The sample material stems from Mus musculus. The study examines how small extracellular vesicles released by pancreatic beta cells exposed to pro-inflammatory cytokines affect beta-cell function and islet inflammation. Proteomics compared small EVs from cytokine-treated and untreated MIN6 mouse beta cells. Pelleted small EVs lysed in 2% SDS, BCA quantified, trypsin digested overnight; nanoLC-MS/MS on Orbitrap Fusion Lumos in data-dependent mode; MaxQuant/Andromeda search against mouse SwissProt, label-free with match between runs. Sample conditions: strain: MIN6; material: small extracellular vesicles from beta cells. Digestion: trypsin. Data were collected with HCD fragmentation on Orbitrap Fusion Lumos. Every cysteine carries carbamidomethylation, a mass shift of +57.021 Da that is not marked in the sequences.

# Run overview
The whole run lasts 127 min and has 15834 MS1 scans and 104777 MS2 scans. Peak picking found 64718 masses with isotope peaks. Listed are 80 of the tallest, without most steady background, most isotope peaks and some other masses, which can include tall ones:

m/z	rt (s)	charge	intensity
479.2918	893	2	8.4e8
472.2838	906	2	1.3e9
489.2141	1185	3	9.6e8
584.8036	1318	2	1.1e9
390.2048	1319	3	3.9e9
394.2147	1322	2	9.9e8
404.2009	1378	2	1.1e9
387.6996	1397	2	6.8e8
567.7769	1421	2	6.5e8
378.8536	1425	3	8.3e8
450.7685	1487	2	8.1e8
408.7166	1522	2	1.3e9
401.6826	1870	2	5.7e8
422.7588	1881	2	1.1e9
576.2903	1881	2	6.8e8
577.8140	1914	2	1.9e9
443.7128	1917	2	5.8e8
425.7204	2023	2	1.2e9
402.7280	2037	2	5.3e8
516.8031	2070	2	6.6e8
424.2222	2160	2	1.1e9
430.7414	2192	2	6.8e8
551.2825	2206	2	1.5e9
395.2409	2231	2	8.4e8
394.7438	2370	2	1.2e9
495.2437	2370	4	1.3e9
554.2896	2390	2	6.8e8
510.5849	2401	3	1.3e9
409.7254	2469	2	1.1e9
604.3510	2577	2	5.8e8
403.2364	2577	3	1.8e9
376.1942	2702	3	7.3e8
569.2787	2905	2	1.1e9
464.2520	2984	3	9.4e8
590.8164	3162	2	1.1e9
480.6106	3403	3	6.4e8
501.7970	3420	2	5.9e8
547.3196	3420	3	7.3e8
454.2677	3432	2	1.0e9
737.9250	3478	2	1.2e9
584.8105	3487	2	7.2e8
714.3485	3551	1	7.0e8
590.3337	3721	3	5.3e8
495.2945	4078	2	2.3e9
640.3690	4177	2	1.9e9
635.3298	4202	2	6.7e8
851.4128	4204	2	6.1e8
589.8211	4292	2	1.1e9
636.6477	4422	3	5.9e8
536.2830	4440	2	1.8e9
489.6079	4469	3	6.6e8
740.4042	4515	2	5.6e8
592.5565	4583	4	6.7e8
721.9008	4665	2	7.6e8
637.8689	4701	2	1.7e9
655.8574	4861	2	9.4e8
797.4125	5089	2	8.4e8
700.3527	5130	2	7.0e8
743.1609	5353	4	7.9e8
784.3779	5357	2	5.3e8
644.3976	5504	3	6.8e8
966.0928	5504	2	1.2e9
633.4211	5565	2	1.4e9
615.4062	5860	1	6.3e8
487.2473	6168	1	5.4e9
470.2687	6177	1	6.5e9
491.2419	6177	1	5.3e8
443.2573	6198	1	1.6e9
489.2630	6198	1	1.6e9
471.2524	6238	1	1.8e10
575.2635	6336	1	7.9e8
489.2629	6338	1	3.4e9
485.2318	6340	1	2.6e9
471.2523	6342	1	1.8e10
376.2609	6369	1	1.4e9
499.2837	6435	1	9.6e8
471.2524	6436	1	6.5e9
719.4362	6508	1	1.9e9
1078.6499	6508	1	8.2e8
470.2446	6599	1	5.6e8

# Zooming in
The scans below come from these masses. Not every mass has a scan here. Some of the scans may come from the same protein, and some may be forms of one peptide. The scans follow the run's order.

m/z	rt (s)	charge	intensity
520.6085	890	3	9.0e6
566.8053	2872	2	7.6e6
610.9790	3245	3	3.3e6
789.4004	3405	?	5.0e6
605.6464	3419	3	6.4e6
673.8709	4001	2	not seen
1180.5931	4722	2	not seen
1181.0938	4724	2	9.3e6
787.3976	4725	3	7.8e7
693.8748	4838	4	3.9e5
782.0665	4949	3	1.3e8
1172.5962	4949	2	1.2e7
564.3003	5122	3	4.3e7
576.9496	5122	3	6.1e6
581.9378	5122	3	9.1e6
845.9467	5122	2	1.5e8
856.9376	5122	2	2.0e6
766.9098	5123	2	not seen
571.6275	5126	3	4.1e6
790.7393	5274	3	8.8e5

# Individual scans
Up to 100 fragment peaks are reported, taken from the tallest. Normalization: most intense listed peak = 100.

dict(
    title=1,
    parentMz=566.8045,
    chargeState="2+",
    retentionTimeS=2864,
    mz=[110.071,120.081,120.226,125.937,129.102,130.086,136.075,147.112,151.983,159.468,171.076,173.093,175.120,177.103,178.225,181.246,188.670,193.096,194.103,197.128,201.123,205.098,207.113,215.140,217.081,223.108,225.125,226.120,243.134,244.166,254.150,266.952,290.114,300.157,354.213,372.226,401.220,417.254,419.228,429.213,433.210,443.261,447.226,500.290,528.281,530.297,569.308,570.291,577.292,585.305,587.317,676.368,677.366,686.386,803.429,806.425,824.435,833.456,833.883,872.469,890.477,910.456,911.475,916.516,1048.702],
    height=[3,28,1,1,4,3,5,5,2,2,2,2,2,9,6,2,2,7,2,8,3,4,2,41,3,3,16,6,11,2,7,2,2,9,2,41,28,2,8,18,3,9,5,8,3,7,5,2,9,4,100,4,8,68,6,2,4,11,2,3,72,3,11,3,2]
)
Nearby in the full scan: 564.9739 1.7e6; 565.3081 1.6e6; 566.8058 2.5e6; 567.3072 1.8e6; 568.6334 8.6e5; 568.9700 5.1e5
Putative peptide: ELGFVGSAPQK
Certainty: near certain, 99%
From: Neuroendocrine convertase 2 (Pcsk2, P21661)
Interpreted peaks:
ion	m/z
y1	147.112
y3	372.226
y4	443.261
y5	530.297
y6	587.317
y7	686.386
y8	833.456
y9	890.477
b2	243.134
b3	300.157
b4	447.226
y1-H2O	129.102
y1-NH3	130.086
y3-H2O	354.213
y6-H2O	569.308
y6-NH3	570.291
y9-H2O	872.469
b2-H2O	225.125
b4-H2O	429.213
b5-H2O	528.281
b6-H2O	585.305
a2	215.140
a4	419.228
int GF-CO	177.103
int GF	205.098
int PQ	226.120
int LGFV	417.254
imm. F	120.081

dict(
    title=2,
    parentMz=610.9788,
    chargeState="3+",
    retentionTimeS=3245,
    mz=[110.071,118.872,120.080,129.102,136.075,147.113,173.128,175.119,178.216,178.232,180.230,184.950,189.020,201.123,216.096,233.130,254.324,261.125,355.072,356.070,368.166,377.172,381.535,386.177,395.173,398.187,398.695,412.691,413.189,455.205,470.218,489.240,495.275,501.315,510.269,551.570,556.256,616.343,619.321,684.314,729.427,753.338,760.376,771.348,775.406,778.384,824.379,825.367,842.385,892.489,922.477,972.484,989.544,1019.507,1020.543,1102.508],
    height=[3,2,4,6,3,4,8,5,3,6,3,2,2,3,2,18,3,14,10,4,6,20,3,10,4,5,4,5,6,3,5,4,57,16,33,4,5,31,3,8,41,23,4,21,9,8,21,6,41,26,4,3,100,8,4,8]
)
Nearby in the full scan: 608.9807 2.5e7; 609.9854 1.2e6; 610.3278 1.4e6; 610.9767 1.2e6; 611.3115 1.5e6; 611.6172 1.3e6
Putative peptide: M(ox)LHGTQSAPYIDQVVR
Certainty: near certain, 99%
From: Neuroendocrine convertase 2 (Pcsk2, P21661)
Interpreted peaks:
ion	m/z
y1	175.119
y4	501.315
y5	616.343
y6	729.427
y7	892.489
y8	989.544
y8 2+	495.275
b2	261.125
b3	398.187
b4	455.205
b5	556.256
b6	684.314
b7	771.348
b7 2+	386.177
b8	842.385
b9 2+	470.218
b10	1102.508
b7-H2O	753.338
b7-H2O 2+	377.172
b8-CH4SO	778.384
b8-H2O	824.379
b8-H2O 2+	412.691
a2	233.130
int QS	216.096
imm. H	110.071
imm. Y	136.075

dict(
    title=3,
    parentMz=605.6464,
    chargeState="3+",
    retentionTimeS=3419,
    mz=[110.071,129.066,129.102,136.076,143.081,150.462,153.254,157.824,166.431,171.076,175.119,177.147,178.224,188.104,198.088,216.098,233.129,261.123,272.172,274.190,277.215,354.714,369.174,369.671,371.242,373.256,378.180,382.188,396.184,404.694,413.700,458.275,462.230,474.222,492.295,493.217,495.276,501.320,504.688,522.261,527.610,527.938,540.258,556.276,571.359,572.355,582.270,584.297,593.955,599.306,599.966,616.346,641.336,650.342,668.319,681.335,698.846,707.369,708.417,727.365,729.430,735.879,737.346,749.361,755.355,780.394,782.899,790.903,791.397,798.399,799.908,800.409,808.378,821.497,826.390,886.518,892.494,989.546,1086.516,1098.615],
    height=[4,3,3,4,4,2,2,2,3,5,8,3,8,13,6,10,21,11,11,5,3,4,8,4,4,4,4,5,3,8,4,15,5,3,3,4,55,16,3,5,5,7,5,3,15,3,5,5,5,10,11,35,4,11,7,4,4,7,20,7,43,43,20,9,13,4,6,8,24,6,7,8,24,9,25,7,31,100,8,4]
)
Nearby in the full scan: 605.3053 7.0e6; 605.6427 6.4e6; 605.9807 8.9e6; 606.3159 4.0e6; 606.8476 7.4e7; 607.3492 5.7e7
Compared with scan 2, this peptide measures about 16.00 Da lighter. The peaks in common include that scan's y1, y4, y5, y6, y7, y8 and y8 2+. Shifted by that mass, divided by the ion's charge: that scan's b3 to 382.188, b5 to 540.258, b6 to 668.319, b7 to 755.355, b7 2+ to 378.180.
Putative peptide: MLHGTQSAPYIDQVVR
Certainty: near certain, 99%
From: Neuroendocrine convertase 2 (Pcsk2, P21661)
Interpreted peaks:
ion	m/z
y1	175.119
y2	274.190
y3	373.256
y4	501.320
y5	616.346
y6	729.430
y7	892.494
y8	989.546
y8 2+	495.276
b3	382.188
b5	540.258
b6	668.319
b7	755.355
b7 2+	378.180
b8	826.390
b8 2+	413.700
b9 2+	462.230
b10	1086.516
y5-NH3	599.306
b5-H2O	522.261
b7-H2O	737.346
b7-H2O 2+	369.174
b7-NH3 2+	369.671
b8-H2O	808.378
b8-H2O 2+	404.694
a8	798.399
p-NH3 3+	599.966
int QS-CO	188.104
int QS-H2O	198.088
int QS	216.098
int PY-CO	233.129
int PY	261.123
imm. H	110.071
imm. Y	136.076

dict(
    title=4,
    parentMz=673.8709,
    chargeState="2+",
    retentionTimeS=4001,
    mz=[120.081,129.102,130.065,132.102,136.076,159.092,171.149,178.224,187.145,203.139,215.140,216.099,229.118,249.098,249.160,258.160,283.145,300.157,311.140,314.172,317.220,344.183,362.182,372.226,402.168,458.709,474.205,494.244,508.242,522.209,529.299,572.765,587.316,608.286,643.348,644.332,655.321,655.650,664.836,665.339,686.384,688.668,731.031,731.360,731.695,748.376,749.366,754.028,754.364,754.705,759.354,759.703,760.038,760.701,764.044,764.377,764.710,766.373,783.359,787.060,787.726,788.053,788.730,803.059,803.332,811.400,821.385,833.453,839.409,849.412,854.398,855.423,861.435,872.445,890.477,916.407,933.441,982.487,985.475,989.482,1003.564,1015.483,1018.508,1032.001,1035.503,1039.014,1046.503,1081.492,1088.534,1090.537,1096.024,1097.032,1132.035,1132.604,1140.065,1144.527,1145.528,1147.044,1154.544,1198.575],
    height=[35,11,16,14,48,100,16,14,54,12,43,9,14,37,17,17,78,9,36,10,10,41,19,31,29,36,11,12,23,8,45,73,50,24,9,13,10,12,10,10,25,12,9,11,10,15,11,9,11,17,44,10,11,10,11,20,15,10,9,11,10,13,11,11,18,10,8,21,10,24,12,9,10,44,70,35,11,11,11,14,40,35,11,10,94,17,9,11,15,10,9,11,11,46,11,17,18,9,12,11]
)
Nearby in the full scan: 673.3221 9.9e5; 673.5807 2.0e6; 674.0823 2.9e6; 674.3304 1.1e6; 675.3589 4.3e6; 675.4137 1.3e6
Compared with scan 1, this peptide measures about 214.13 Da heavier. Shared peaks include that scan's y3, y6, y7, y8 and y9.
Putative peptide: TLELGFVGSAPQK
Certainty: near certain, 99%
From: Neuroendocrine convertase 2 (Pcsk2, P21661)
Interpreted peaks:
ion	m/z
y3	372.226
y6	587.316
y7	686.384
y8	833.453
y9	890.477
y10	1003.564
y11	1132.604
b2	215.140
b3	344.183
y1-H2O	129.102
b6-H2O	643.348
a2	187.145
int GSA	216.099
int ELG	300.157
imm. F	120.081

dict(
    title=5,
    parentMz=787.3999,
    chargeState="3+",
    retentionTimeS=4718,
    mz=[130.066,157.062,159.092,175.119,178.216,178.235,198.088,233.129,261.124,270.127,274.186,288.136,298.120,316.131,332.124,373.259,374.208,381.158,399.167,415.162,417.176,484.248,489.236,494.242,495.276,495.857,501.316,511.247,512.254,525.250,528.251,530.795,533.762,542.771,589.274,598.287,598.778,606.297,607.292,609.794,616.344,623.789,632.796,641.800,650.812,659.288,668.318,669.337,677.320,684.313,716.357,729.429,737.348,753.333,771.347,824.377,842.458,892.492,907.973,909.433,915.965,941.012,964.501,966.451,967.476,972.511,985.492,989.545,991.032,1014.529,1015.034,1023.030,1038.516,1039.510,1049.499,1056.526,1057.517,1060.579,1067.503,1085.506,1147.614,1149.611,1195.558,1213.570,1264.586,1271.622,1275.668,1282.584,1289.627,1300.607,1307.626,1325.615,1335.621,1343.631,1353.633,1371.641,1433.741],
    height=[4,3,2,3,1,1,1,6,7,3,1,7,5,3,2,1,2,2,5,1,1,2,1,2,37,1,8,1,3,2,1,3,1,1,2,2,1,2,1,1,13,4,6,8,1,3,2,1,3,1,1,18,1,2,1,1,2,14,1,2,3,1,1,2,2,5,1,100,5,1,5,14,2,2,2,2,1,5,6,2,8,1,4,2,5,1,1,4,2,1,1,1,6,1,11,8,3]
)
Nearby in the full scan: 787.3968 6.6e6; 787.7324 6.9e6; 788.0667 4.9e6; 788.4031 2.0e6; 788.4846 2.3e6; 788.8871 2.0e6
Compared with scan 2, this peptide measures about 529.26 Da heavier. Shared peaks include scan 2's y1, y4, y5, y6, y7, y8 and y8 2+. Shifted by that mass, divided by the ion's charge: scan 2's b5 to 1085.506 (b9 here), b6 to 1213.570 (b10 here), b7 to 1300.607 (b11 here), b7 2+ to 650.812 (b11 2+ here), b8 to 1371.641 (b12 here).
Putative peptide: EWTLM(ox)LHGTQSAPYIDQVVR
Certainty: near certain, 99%
From: Neuroendocrine convertase 2 (Pcsk2, P21661)
Interpreted peaks:
ion	m/z
y1	175.119
y2	274.186
y3	373.259
y4	501.316
y5	616.344
y6	729.429
y7	892.492
y8	989.545
y8 2+	495.276
y9	1060.579
y9 2+	530.795
y10	1147.614
y11	1275.668
y13	1433.741
y16 2+	915.965
y17 2+	972.511
y18 2+	1023.030
b2	316.131
b3	417.176
b9	1085.506
b10	1213.570
b10 2+	607.292
b11	1300.607
b11 2+	650.812
b12	1371.641
y18-CH4SO 2+	991.032
b2-H2O	298.120
b3-H2O	399.167
b4-H2O	512.254
b5-H2O	659.288
b7-H2O	909.433
b8-H2O	966.451
b9-H2O	1067.503
b10-H2O	1195.558
b10-H2O 2+	598.287
b10-NH3 2+	598.778
b11-H2O	1282.584
b11-H2O 2+	641.800
b12-H2O	1353.633
b12-H2O 2+	677.320
a2	288.136
a9	1057.517
int PY-CO	233.129
int PY	261.124
int PYI	374.208
int PYID	489.236
imm. W	159.092

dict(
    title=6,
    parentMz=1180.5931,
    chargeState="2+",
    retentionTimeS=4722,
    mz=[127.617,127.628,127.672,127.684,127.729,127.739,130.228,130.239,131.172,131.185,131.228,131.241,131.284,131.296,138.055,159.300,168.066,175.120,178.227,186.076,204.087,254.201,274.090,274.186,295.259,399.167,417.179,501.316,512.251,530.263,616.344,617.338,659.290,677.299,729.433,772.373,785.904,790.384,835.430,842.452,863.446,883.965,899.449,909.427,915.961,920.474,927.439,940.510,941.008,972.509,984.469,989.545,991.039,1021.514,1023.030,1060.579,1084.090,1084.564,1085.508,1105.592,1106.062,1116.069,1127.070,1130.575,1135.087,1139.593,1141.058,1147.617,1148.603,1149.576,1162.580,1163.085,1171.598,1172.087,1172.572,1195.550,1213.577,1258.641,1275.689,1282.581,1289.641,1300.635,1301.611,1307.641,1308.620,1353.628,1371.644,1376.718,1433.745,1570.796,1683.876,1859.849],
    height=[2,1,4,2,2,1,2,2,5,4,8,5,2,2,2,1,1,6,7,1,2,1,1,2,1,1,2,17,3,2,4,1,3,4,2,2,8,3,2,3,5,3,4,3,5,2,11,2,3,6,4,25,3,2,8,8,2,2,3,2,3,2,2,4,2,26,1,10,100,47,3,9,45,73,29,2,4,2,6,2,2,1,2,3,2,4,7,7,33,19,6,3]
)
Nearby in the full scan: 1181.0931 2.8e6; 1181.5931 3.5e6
The same neutral mass as scan 5, in a different charge state and at about the same time. The peaks in common include scan 5's y8, y9, y10, y11, y13, y16 2+, y17 2+ and y18 2+.
Putative peptide: EWTLM(ox)LHGTQSAPYIDQVVR
Certainty: near certain, 99%
From: Neuroendocrine convertase 2 (Pcsk2, P21661)
Interpreted peaks:
ion	m/z
y1	175.120
y2	274.186
y4	501.316
y5	616.344
y6	729.433
y8	989.545
y9	1060.579
y10	1147.617
y11	1275.689
y12	1376.718
y13	1433.745
y14	1570.796
y14 2+	785.904
y15	1683.876
y15 2+	842.452
y16 2+	915.961
y17 2+	972.509
y18 2+	1023.030
y19 2+	1116.069
b3	417.179
b4	530.263
b5	677.299
b6	790.384
b7	927.439
b8	984.469
b9	1085.508
b10	1213.577
b12	1371.644
b16	1859.849
y10-NH3	1130.575
y11-NH3	1258.641
y16-CH4SO 2+	883.965
y17-CH4SO 2+	940.510
y18-CH4SO 2+	991.039
b3-H2O	399.167
b4-H2O	512.251
b5-H2O	659.290
b6-H2O	772.373
b7-CH4SO	863.446
b7-H2O	909.427
b9-CH4SO	1021.514
b10-CH4SO	1149.576
b10-H2O	1195.550
b11-H2O	1282.581
b12-CH4SO	1307.641
b12-H2O	1353.628
a7	899.449
p-H2O 2+	1171.598
p-NH3 2+	1172.087
y17-CH4SO 2+ isotope	941.008

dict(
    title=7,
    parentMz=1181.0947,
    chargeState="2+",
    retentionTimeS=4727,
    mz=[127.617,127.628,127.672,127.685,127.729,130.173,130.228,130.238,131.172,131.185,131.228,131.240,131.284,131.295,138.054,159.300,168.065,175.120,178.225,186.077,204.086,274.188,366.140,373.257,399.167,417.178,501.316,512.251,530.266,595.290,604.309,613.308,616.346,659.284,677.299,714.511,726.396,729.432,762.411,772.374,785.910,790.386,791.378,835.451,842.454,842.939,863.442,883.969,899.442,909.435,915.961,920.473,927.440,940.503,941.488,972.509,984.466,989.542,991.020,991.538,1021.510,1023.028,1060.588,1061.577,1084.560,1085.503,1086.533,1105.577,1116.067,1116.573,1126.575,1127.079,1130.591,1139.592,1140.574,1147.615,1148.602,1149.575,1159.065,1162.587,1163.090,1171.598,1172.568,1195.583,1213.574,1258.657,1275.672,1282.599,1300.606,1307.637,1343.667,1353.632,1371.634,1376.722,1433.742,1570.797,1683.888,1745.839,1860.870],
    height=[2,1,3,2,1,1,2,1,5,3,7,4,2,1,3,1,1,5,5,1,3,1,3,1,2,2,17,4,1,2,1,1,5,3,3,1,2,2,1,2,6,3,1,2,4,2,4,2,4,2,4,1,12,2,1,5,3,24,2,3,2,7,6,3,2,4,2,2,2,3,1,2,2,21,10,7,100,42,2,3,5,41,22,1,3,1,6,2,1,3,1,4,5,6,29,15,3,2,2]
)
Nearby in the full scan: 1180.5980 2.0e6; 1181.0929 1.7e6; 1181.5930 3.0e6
Putative peptide: EWTLM(ox)LHGTQSAPYIDQVVR at M+1
Certainty: near certain, 99%
From: Neuroendocrine convertase 2 (Pcsk2, P21661)
Interpreted peaks:
ion	m/z
y1	175.120
y2	274.188
y3	373.257
y4	501.316
y5	616.346
y6	729.432
y8	989.542
y9	1060.588
y10	1147.615
y11	1275.672
y12	1376.722
y13	1433.742
y14	1570.797
y14 2+	785.910
y15	1683.888
y15 2+	842.454
y16 2+	915.961
y17 2+	972.509
y18 2+	1023.028
y19 2+	1116.067
b3	417.178
b4	530.266
b5	677.299
b6	790.386
b7	927.440
b8	984.466
b9	1085.503
b10	1213.574
b11	1300.606
b12	1371.634
y10-NH3	1130.591
y11-NH3	1258.657
y16-CH4SO 2+	883.969
y17-CH4SO 2+	940.503
b3-H2O	399.167
b4-H2O	512.251
b5-H2O	659.284
b6-H2O	772.374
b7-CH4SO	863.442
b7-H2O	909.435
b9-CH4SO	1021.510
b10-CH4SO	1149.575
b11-H2O	1282.599
b12-CH4SO	1307.637
b12-H2O	1353.632
a7	899.442
p-H2O 2+	1171.598
y19 2+ isotope	1116.573

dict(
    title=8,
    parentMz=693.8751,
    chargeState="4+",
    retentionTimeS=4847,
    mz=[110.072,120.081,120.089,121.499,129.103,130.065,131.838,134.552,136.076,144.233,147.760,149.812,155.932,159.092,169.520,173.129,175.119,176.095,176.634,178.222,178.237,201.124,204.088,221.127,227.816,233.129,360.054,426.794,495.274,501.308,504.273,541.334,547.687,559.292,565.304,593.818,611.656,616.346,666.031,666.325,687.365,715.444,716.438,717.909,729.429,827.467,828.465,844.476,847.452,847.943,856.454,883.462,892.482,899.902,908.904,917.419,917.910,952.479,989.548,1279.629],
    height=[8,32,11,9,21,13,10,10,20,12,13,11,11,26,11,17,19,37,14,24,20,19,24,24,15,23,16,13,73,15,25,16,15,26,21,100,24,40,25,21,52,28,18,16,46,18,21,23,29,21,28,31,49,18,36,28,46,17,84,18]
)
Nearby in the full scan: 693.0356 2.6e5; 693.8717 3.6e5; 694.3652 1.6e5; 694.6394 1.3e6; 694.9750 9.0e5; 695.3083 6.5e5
Putative peptide: GLLKEWTLM(ox)LHGTQSAPYIDQVVR at M+1
Certainty: very likely, 90%
From: Neuroendocrine convertase 2 (Pcsk2, P21661)
Interpreted peaks:
ion	m/z
y1	175.119
y4	501.308
y5	616.346
y6	729.429
y7	892.482
y8	989.548
y8 2+	495.274
b5	541.334
b7	828.465
b15 2+	856.454
y10-H2O 2+	565.304
b15-H2O 2+	847.452
b15-NH3 2+	847.943
b16-NH3 2+	883.462
imm. H	110.072
imm. Y	136.076
imm. W	159.092

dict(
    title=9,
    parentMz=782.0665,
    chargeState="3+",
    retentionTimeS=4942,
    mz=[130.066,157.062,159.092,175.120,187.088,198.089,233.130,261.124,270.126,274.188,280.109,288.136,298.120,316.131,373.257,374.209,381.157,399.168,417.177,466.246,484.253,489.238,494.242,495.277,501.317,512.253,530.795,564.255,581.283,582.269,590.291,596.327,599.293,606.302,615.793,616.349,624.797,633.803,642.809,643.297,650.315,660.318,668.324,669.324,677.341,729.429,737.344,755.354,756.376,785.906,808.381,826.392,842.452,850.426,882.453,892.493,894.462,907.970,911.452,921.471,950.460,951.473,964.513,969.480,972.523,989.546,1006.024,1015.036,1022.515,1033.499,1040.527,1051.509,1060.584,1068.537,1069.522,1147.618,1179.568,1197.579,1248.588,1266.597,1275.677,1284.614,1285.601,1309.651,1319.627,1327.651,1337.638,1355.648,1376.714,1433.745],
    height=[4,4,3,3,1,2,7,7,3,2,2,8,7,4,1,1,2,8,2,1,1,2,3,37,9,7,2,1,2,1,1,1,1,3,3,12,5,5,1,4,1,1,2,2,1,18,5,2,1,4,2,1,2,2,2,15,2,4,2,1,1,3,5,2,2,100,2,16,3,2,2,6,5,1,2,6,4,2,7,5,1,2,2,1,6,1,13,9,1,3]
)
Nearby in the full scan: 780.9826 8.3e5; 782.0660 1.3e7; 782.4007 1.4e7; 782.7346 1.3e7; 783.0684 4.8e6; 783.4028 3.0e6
Relative to scan 6, this peptide measures about 15.99 Da lighter. Recurring here: that scan's y8, y9, y10, y11, y12, y13, y14 2+ and y15 2+. Moved by the same mass, divided by the ion's charge: scan 6's b7 to 911.452, b9 to 1069.522, b10 to 1197.579, b12 to 1355.648, y16 2+ to 907.970.
Putative peptide: EWTLMLHGTQSAPYIDQVVR
Certainty: near certain, 99%
From: Neuroendocrine convertase 2 (Pcsk2, P21661)
Interpreted peaks:
ion	m/z
y1	175.120
y2	274.188
y3	373.257
y4	501.317
y5	616.349
y6	729.429
y7	892.493
y8	989.546
y8 2+	495.277
y9	1060.584
y9 2+	530.795
y10	1147.618
y11	1275.677
y12	1376.714
y13	1433.745
y14 2+	785.906
y15 2+	842.452
y16 2+	907.970
y17 2+	964.513
y18 2+	1015.036
b2	316.131
b3	417.177
b7	911.452
b9	1069.522
b10	1197.579
b10 2+	599.293
b11	1284.614
b11 2+	642.809
b12	1355.648
b14 2+	808.381
y8-NH3	972.523
y18-H2O 2+	1006.024
b2-H2O	298.120
b3-H2O	399.168
b4-H2O	512.253
b5-H2O	643.297
b6-H2O	756.376
b8-H2O	950.460
b9-H2O	1051.509
b10-H2O	1179.568
b10-H2O 2+	590.291
b11-H2O	1266.597
b11-H2O 2+	633.803
b12-H2O	1337.638
b12-H2O 2+	669.324
a2	288.136
a12	1327.651
int PY-CO	233.130
int PY	261.124
int PYI	374.209
int PYID	489.238
imm. W	159.092

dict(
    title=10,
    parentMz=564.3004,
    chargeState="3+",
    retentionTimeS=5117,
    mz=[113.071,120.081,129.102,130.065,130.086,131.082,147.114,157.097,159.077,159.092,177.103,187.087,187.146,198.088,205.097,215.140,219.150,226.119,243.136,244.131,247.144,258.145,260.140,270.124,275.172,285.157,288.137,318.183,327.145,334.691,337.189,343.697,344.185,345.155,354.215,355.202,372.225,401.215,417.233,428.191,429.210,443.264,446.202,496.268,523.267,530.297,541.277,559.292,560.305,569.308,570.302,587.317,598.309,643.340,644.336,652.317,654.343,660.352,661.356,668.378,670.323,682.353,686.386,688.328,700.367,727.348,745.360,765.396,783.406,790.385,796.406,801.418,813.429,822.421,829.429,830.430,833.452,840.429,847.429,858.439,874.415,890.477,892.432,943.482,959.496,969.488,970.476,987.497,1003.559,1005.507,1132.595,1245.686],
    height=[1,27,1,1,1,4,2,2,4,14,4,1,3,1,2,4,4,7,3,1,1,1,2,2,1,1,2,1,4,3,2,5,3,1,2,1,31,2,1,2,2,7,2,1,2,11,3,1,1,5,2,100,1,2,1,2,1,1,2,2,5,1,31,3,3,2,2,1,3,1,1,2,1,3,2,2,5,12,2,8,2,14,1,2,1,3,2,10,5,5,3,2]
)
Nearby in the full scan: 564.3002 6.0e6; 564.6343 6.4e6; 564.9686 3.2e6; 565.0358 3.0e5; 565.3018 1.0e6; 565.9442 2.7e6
Relative to scan 4, this peptide measures about 344.15 Da heavier. Recurring here: that scan's y3, y6, y7, y8, y9, y10 and y11. Moved by the same mass: that scan's b2 to 559.292 (b5 here), b3 to 688.328 (b6 here).
Putative peptide: GTWTLELGFVGSAPQK
Certainty: near certain, 99%
From: Neuroendocrine convertase 2 (Pcsk2, P21661)
Interpreted peaks:
ion	m/z
y1	147.114
y2	275.172
y3	372.225
y4	443.264
y5	530.297
y6	587.317
y7	686.386
y7 2+	343.697
y8	833.452
y8 2+	417.233
y9	890.477
y10	1003.559
y11	1132.595
y12	1245.686
b2	159.077
b3	345.155
b4	446.202
b5	559.292
b6	688.328
b7	801.418
b8	858.439
b9	1005.507
y1-H2O	129.102
y1-NH3	130.086
y2-NH3	258.145
y3-H2O	354.215
y3-NH3	355.202
y6-H2O	569.308
y6-H2O 2+	285.157
y7-H2O	668.378
y7-H2O 2+	334.691
b3-H2O	327.145
b4-H2O	428.191
b5-H2O	541.277
b6-H2O	670.323
b7-H2O	783.406
b8-H2O	840.429
b9-H2O	987.497
a2	131.082
int VG	157.097
int GF-CO	177.103
int TL-CO	187.146
int GF	205.097
int TL	215.140
int FV-CO	219.150
int PQ	226.119
int LE	243.136
int VGS	244.131
int FV	247.144
int TW-CO	260.140
int TW-H2O	270.124
int TW	288.137
int LGF	318.183
int TLE	344.185
imm. F	120.081
imm. W	159.092

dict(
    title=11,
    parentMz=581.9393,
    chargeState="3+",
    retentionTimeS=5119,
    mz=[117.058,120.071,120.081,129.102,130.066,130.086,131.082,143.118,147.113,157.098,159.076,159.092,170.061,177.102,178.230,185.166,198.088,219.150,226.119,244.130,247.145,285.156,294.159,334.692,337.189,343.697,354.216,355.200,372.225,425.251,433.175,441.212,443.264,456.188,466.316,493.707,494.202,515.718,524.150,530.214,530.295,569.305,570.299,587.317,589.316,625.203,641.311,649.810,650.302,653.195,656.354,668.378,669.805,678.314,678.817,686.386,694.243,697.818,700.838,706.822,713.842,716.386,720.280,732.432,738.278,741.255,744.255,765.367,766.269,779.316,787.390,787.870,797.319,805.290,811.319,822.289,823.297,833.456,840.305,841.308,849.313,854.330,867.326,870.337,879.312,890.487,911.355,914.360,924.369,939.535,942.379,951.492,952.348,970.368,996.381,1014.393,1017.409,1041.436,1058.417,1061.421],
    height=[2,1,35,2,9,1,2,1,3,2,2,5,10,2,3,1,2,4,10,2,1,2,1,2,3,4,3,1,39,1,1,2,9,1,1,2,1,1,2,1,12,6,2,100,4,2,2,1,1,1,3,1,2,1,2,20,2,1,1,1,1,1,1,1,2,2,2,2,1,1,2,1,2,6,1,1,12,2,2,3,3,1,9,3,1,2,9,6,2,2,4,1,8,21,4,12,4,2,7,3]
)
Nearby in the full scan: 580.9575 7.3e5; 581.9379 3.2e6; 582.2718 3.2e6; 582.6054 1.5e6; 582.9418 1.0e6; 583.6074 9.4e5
Against scan 10, the neutral mass is about 52.92 Da heavier. Shared peaks include that scan's y3, y4, y5, y6, y7, y7 2+, y8 and y9. Shifted by that mass: scan 10's b7 to 854.330, b8 to 911.355, b9 to 1058.417.
Putative peptide: GTWTLELGFVGSAPQK with an iron(III) ion in place of three protons (+52.911 Da) (unlocalised)
Certainty: very likely, 90%
From: Neuroendocrine convertase 2 (Pcsk2, P21661)
Interpreted peaks:
ion	m/z
y1	147.113
y3	372.225
y4	443.264
y5	530.295
y6	587.317
y6 2+	294.159
y7	686.386
y7 2+	343.697
y8	833.456
y9	890.487
y12 2+	649.810
b2	159.076
b7	854.330
b8	911.355
b9	1058.417
y1-H2O	129.102
y1-NH3	130.086
y3-H2O	354.216
y3-NH3	355.200
y4-H2O	425.251
y6-H2O	569.305
y6-H2O 2+	285.156
y7-H2O	668.378
y7-H2O 2+	334.692
a2	131.082
int VG	157.098
int FV-CO	219.150
int PQ	226.119
int VGS	244.130
int FV	247.145
imm. F	120.081
imm. W	159.092

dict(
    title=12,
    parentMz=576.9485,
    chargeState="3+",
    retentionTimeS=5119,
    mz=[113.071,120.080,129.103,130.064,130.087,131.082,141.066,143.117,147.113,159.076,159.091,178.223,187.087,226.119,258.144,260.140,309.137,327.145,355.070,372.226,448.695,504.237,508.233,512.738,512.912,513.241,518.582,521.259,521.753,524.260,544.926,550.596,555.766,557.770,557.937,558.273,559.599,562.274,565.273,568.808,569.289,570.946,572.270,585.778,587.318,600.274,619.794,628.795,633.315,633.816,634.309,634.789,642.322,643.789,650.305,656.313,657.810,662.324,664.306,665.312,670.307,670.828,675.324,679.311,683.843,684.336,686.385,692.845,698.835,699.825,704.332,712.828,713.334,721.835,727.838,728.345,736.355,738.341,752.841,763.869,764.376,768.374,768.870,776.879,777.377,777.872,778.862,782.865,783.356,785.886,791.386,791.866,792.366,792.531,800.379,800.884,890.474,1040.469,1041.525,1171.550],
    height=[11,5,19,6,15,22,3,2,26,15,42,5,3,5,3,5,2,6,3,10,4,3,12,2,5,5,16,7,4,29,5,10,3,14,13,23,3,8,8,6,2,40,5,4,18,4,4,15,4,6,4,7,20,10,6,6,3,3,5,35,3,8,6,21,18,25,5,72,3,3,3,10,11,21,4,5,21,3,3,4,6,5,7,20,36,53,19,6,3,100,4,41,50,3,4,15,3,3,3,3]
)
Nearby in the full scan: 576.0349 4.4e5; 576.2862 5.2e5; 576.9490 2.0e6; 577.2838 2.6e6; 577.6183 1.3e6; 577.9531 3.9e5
Putative peptide: not identified

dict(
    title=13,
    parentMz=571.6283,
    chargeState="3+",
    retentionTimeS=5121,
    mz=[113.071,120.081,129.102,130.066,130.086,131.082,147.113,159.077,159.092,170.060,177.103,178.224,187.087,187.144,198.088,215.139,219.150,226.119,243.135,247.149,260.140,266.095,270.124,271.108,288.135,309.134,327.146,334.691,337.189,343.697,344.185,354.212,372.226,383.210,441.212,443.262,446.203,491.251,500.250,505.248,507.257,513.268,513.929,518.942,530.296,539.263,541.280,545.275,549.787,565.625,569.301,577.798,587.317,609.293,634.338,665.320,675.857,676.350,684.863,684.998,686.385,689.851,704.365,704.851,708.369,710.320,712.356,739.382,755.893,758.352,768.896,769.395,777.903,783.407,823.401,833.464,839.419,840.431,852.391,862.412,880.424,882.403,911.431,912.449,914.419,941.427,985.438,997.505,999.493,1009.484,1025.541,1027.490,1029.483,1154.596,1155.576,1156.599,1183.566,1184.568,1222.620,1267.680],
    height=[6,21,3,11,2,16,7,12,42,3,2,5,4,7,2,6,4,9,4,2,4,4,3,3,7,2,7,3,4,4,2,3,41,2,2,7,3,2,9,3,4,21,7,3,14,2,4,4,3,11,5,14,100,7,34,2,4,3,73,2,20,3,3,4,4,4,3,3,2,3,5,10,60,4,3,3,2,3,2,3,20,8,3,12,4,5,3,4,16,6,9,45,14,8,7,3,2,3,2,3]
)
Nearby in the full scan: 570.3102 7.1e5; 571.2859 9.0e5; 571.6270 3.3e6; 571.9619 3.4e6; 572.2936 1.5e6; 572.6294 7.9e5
Relative to scan 10, the neutral mass is about 21.98 Da heavier. Recurring here: that scan's y1, y3, y4, y5, y6, y7, y7 2+ and y8. Moved by the same mass: that scan's b6 to 710.320, b7 to 823.401, b8 to 880.424, b9 to 1027.490, y11 to 1154.596.
Putative peptide: GTWTLELGFVGSAPQK plus a sodium ion in place of a proton (+21.982 Da), site not determined
Certainty: very likely, 90%
From: Neuroendocrine convertase 2 (Pcsk2, P21661)
Interpreted peaks:
ion	m/z
y1	147.113
y3	372.226
y4	443.262
y5	530.296
y6	587.317
y7	686.385
y7 2+	343.697
y8	833.464
y11	1154.596
y11 2+	577.798
y12	1267.680
y12 2+	634.338
y13 2+	684.863
y14 2+	777.903
y14 3+	518.942
b2	159.077
b4	446.203
b6	710.320
b7	823.401
b8	880.424
b9	1027.490
b11	1183.566
y1-H2O	129.102
y1-NH3	130.086
y3-H2O	354.212
y5-NH3	513.268
y6-H2O	569.301
y7-H2O 2+	334.691
y13-H2O 2+	675.857
y13-NH3 2+	676.350
y14-H2O 2+	768.896
y14-NH3 2+	769.395
b3-H2O	327.146
b5-H2O	541.280
b8-H2O	862.412
b9-H2O	1009.484
a2	131.082
a9	999.493
p-H2O 3+	565.625
int TL-CO	187.144
int TL	215.139
int PQ	226.119
int TW-CO	260.140
int TW-H2O	270.124
int TW	288.135
imm. F	120.081
imm. W	159.092
b11 isotope	1184.568

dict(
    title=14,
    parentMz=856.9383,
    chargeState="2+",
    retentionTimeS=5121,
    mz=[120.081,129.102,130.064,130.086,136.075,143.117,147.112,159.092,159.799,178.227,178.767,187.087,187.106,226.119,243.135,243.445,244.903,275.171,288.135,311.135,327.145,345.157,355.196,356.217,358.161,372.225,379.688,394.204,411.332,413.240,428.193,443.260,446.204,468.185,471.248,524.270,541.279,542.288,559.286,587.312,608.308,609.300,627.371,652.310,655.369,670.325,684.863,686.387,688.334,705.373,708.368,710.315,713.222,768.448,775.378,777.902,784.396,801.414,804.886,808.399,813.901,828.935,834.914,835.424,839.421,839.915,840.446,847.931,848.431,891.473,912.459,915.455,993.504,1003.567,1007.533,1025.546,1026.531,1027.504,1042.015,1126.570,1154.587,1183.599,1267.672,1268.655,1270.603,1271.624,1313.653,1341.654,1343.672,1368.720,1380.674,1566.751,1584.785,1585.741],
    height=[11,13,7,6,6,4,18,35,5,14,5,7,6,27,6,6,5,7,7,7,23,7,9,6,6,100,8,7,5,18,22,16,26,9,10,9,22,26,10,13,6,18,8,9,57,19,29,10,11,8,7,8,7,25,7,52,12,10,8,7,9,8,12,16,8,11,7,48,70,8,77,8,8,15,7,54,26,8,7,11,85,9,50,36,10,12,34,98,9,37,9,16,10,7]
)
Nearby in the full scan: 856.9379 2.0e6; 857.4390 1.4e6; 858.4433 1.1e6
The same neutral mass and time as scan 13, whose y3, y4, y6, y7, y11, y12, y13 2+ and y14 2+ recur. So it is probably the same peptide, though this scan can't settle it alone.
Putative peptide: none found

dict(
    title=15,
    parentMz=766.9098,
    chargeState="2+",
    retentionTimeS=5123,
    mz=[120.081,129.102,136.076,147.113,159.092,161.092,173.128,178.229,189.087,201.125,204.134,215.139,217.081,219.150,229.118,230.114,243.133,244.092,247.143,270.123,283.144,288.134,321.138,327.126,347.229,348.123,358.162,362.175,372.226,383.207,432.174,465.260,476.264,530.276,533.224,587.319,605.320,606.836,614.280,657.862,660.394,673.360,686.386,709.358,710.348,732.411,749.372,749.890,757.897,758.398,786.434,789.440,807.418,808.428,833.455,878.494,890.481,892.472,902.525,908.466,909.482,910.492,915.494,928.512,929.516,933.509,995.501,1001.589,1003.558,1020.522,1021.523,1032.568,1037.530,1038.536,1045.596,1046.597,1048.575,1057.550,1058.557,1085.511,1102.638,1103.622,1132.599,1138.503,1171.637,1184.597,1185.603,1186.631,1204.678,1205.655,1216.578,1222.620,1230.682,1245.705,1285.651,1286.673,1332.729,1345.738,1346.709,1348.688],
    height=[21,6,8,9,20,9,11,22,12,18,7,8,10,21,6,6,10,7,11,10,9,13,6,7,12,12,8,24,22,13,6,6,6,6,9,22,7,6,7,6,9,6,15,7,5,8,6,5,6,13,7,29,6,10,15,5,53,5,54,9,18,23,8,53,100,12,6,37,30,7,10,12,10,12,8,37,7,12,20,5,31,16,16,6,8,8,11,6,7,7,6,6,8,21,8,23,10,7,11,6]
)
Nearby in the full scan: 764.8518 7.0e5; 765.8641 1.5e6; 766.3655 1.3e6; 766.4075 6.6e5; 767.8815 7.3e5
Against scan 10, this peptide measures about 158.07 Da lighter. Shared peaks include scan 10's y3, y6, y7, y8, y9, y10, y11 and y12. Moved by the same mass: that scan's b4 to 288.134 (b2 here).
Putative peptide: WTLELGFVGSAPQK
Certainty: near certain, 99%
From: Neuroendocrine convertase 2 (Pcsk2, P21661)
Interpreted peaks:
ion	m/z
y1	147.113
y3	372.226
y6	587.319
y7	686.386
y8	833.455
y9	890.481
y10	1003.558
y11	1132.599
y12	1245.705
y13	1346.709
b2	288.134
y1-H2O	129.102
b2-H2O	270.123
b3-H2O	383.207
p-H2O 2+	757.897
p-NH3 2+	758.398
imm. F	120.081
imm. W	159.092

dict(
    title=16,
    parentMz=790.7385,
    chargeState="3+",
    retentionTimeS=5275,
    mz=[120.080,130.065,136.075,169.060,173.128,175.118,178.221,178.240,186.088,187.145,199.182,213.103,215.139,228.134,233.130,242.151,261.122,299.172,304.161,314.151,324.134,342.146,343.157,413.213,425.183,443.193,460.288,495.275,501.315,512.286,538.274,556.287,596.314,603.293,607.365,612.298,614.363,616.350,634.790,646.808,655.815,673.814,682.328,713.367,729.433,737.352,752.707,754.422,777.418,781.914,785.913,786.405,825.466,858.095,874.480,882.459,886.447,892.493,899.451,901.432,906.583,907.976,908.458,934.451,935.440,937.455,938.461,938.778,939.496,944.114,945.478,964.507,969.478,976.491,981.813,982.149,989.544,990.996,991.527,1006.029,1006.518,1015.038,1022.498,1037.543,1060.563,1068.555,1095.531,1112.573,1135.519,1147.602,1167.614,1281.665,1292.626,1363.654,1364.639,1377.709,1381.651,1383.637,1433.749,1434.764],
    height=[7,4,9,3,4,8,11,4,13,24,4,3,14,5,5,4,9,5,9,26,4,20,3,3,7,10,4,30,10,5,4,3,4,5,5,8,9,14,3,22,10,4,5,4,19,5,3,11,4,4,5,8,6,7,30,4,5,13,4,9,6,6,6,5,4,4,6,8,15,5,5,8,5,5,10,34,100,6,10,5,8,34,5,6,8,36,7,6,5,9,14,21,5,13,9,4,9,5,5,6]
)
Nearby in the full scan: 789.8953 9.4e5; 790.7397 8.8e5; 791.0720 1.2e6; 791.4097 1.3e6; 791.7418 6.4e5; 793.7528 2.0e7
Against scan 9, this peptide measures about 26.02 Da heavier. Recurring here: that scan's y8 2+, y9, y10, y13, y14 2+, y16 2+, y17 2+ and y18 2+. Moved by the same mass, divided by the ion's charge: scan 9's b2 to 342.146, b3 to 443.193, b7 to 937.455, b9 to 1095.531, b10 2+ to 612.298.
Putative peptide: (+26)-EWTLMLHGTQSAPYIDQVVR
Certainty: likely, 75%
From: Neuroendocrine convertase 2 (Pcsk2, P21661), if the peptide is right
Interpreted peaks:
ion	m/z
y1	175.118
y4	501.315
y5	616.350
y6	729.433
y7	892.493
y8	989.544
y8 2+	495.275
y9	1060.563
y10	1147.602
y13	1433.749
y14 2+	785.913
y16 2+	907.976
y17 2+	964.507
y18 2+	1015.038
b2	342.146
b3	443.193
b4	556.287
b7	937.455
b9	1095.531
b10 2+	612.298
b11 2+	655.815
b12	1381.651
b16 2+	935.440
y7-H2O	874.480
y16-NH3 2+	899.451
y18-H2O 2+	1006.029
y18-NH3 2+	1006.518
b2-H2O	324.134
b3-H2O	425.183
b4-H2O	538.274
b10-H2O 2+	603.293
b11-H2O	1292.626
b11-H2O 2+	646.808
b12-H2O	1363.654
b12-NH3	1364.639
b12-H2O 2+	682.328
a2	314.151
int TL-CO	187.145
int TL	215.139
int QV	228.134
int PY-CO	233.130
int PY	261.122
imm. Y	136.075
y13 isotope	1434.764

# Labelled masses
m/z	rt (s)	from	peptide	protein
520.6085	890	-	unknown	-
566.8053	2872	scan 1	ELGFVGSAPQK	Pcsk2
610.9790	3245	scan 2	M(ox)LHGTQSAPYIDQVVR	Pcsk2
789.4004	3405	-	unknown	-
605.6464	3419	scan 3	MLHGTQSAPYIDQVVR	Pcsk2
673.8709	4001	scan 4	TLELGFVGSAPQK	Pcsk2
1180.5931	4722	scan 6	EWTLM(ox)LHGTQSAPYIDQVVR	Pcsk2
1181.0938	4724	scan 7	EWTLM(ox)LHGTQSAPYIDQVVR at M+1	Pcsk2
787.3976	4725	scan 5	EWTLM(ox)LHGTQSAPYIDQVVR	Pcsk2
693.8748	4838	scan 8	GLLKEWTLM(ox)LHGTQSAPYIDQVVR at M+1	Pcsk2
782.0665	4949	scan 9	EWTLMLHGTQSAPYIDQVVR	Pcsk2
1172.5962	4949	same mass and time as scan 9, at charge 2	EWTLMLHGTQSAPYIDQVVR	Pcsk2
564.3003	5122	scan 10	GTWTLELGFVGSAPQK	Pcsk2
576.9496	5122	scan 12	unknown	-
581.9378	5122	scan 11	GTWTLELGFVGSAPQK with an iron(III) ion in place of three protons (+52.911 Da); the site is not settled	Pcsk2
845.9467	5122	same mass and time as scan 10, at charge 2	GTWTLELGFVGSAPQK	Pcsk2
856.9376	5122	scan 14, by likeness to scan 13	GTWTLELGFVGSAPQK and a sodium ion in place of a proton (+21.982 Da), position not fixed by the fragments	Pcsk2
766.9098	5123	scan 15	WTLELGFVGSAPQK	Pcsk2
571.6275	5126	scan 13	GTWTLELGFVGSAPQK with a sodium ion in place of a proton (+21.982 Da); the site is not settled	Pcsk2
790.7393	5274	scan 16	(+26)-EWTLMLHGTQSAPYIDQVVR (uncertain)	Pcsk2, if the peptide is right

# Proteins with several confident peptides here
- Scans 1, 2, 3, 4, 5, 6, 7, 8, 9, 10, 11, 13 and 15: 7 peptides of Neuroendocrine convertase 2 (Pcsk2, P21661). These scans cover residues 565-604 of its 637 residues. Scan 16 may belong here too.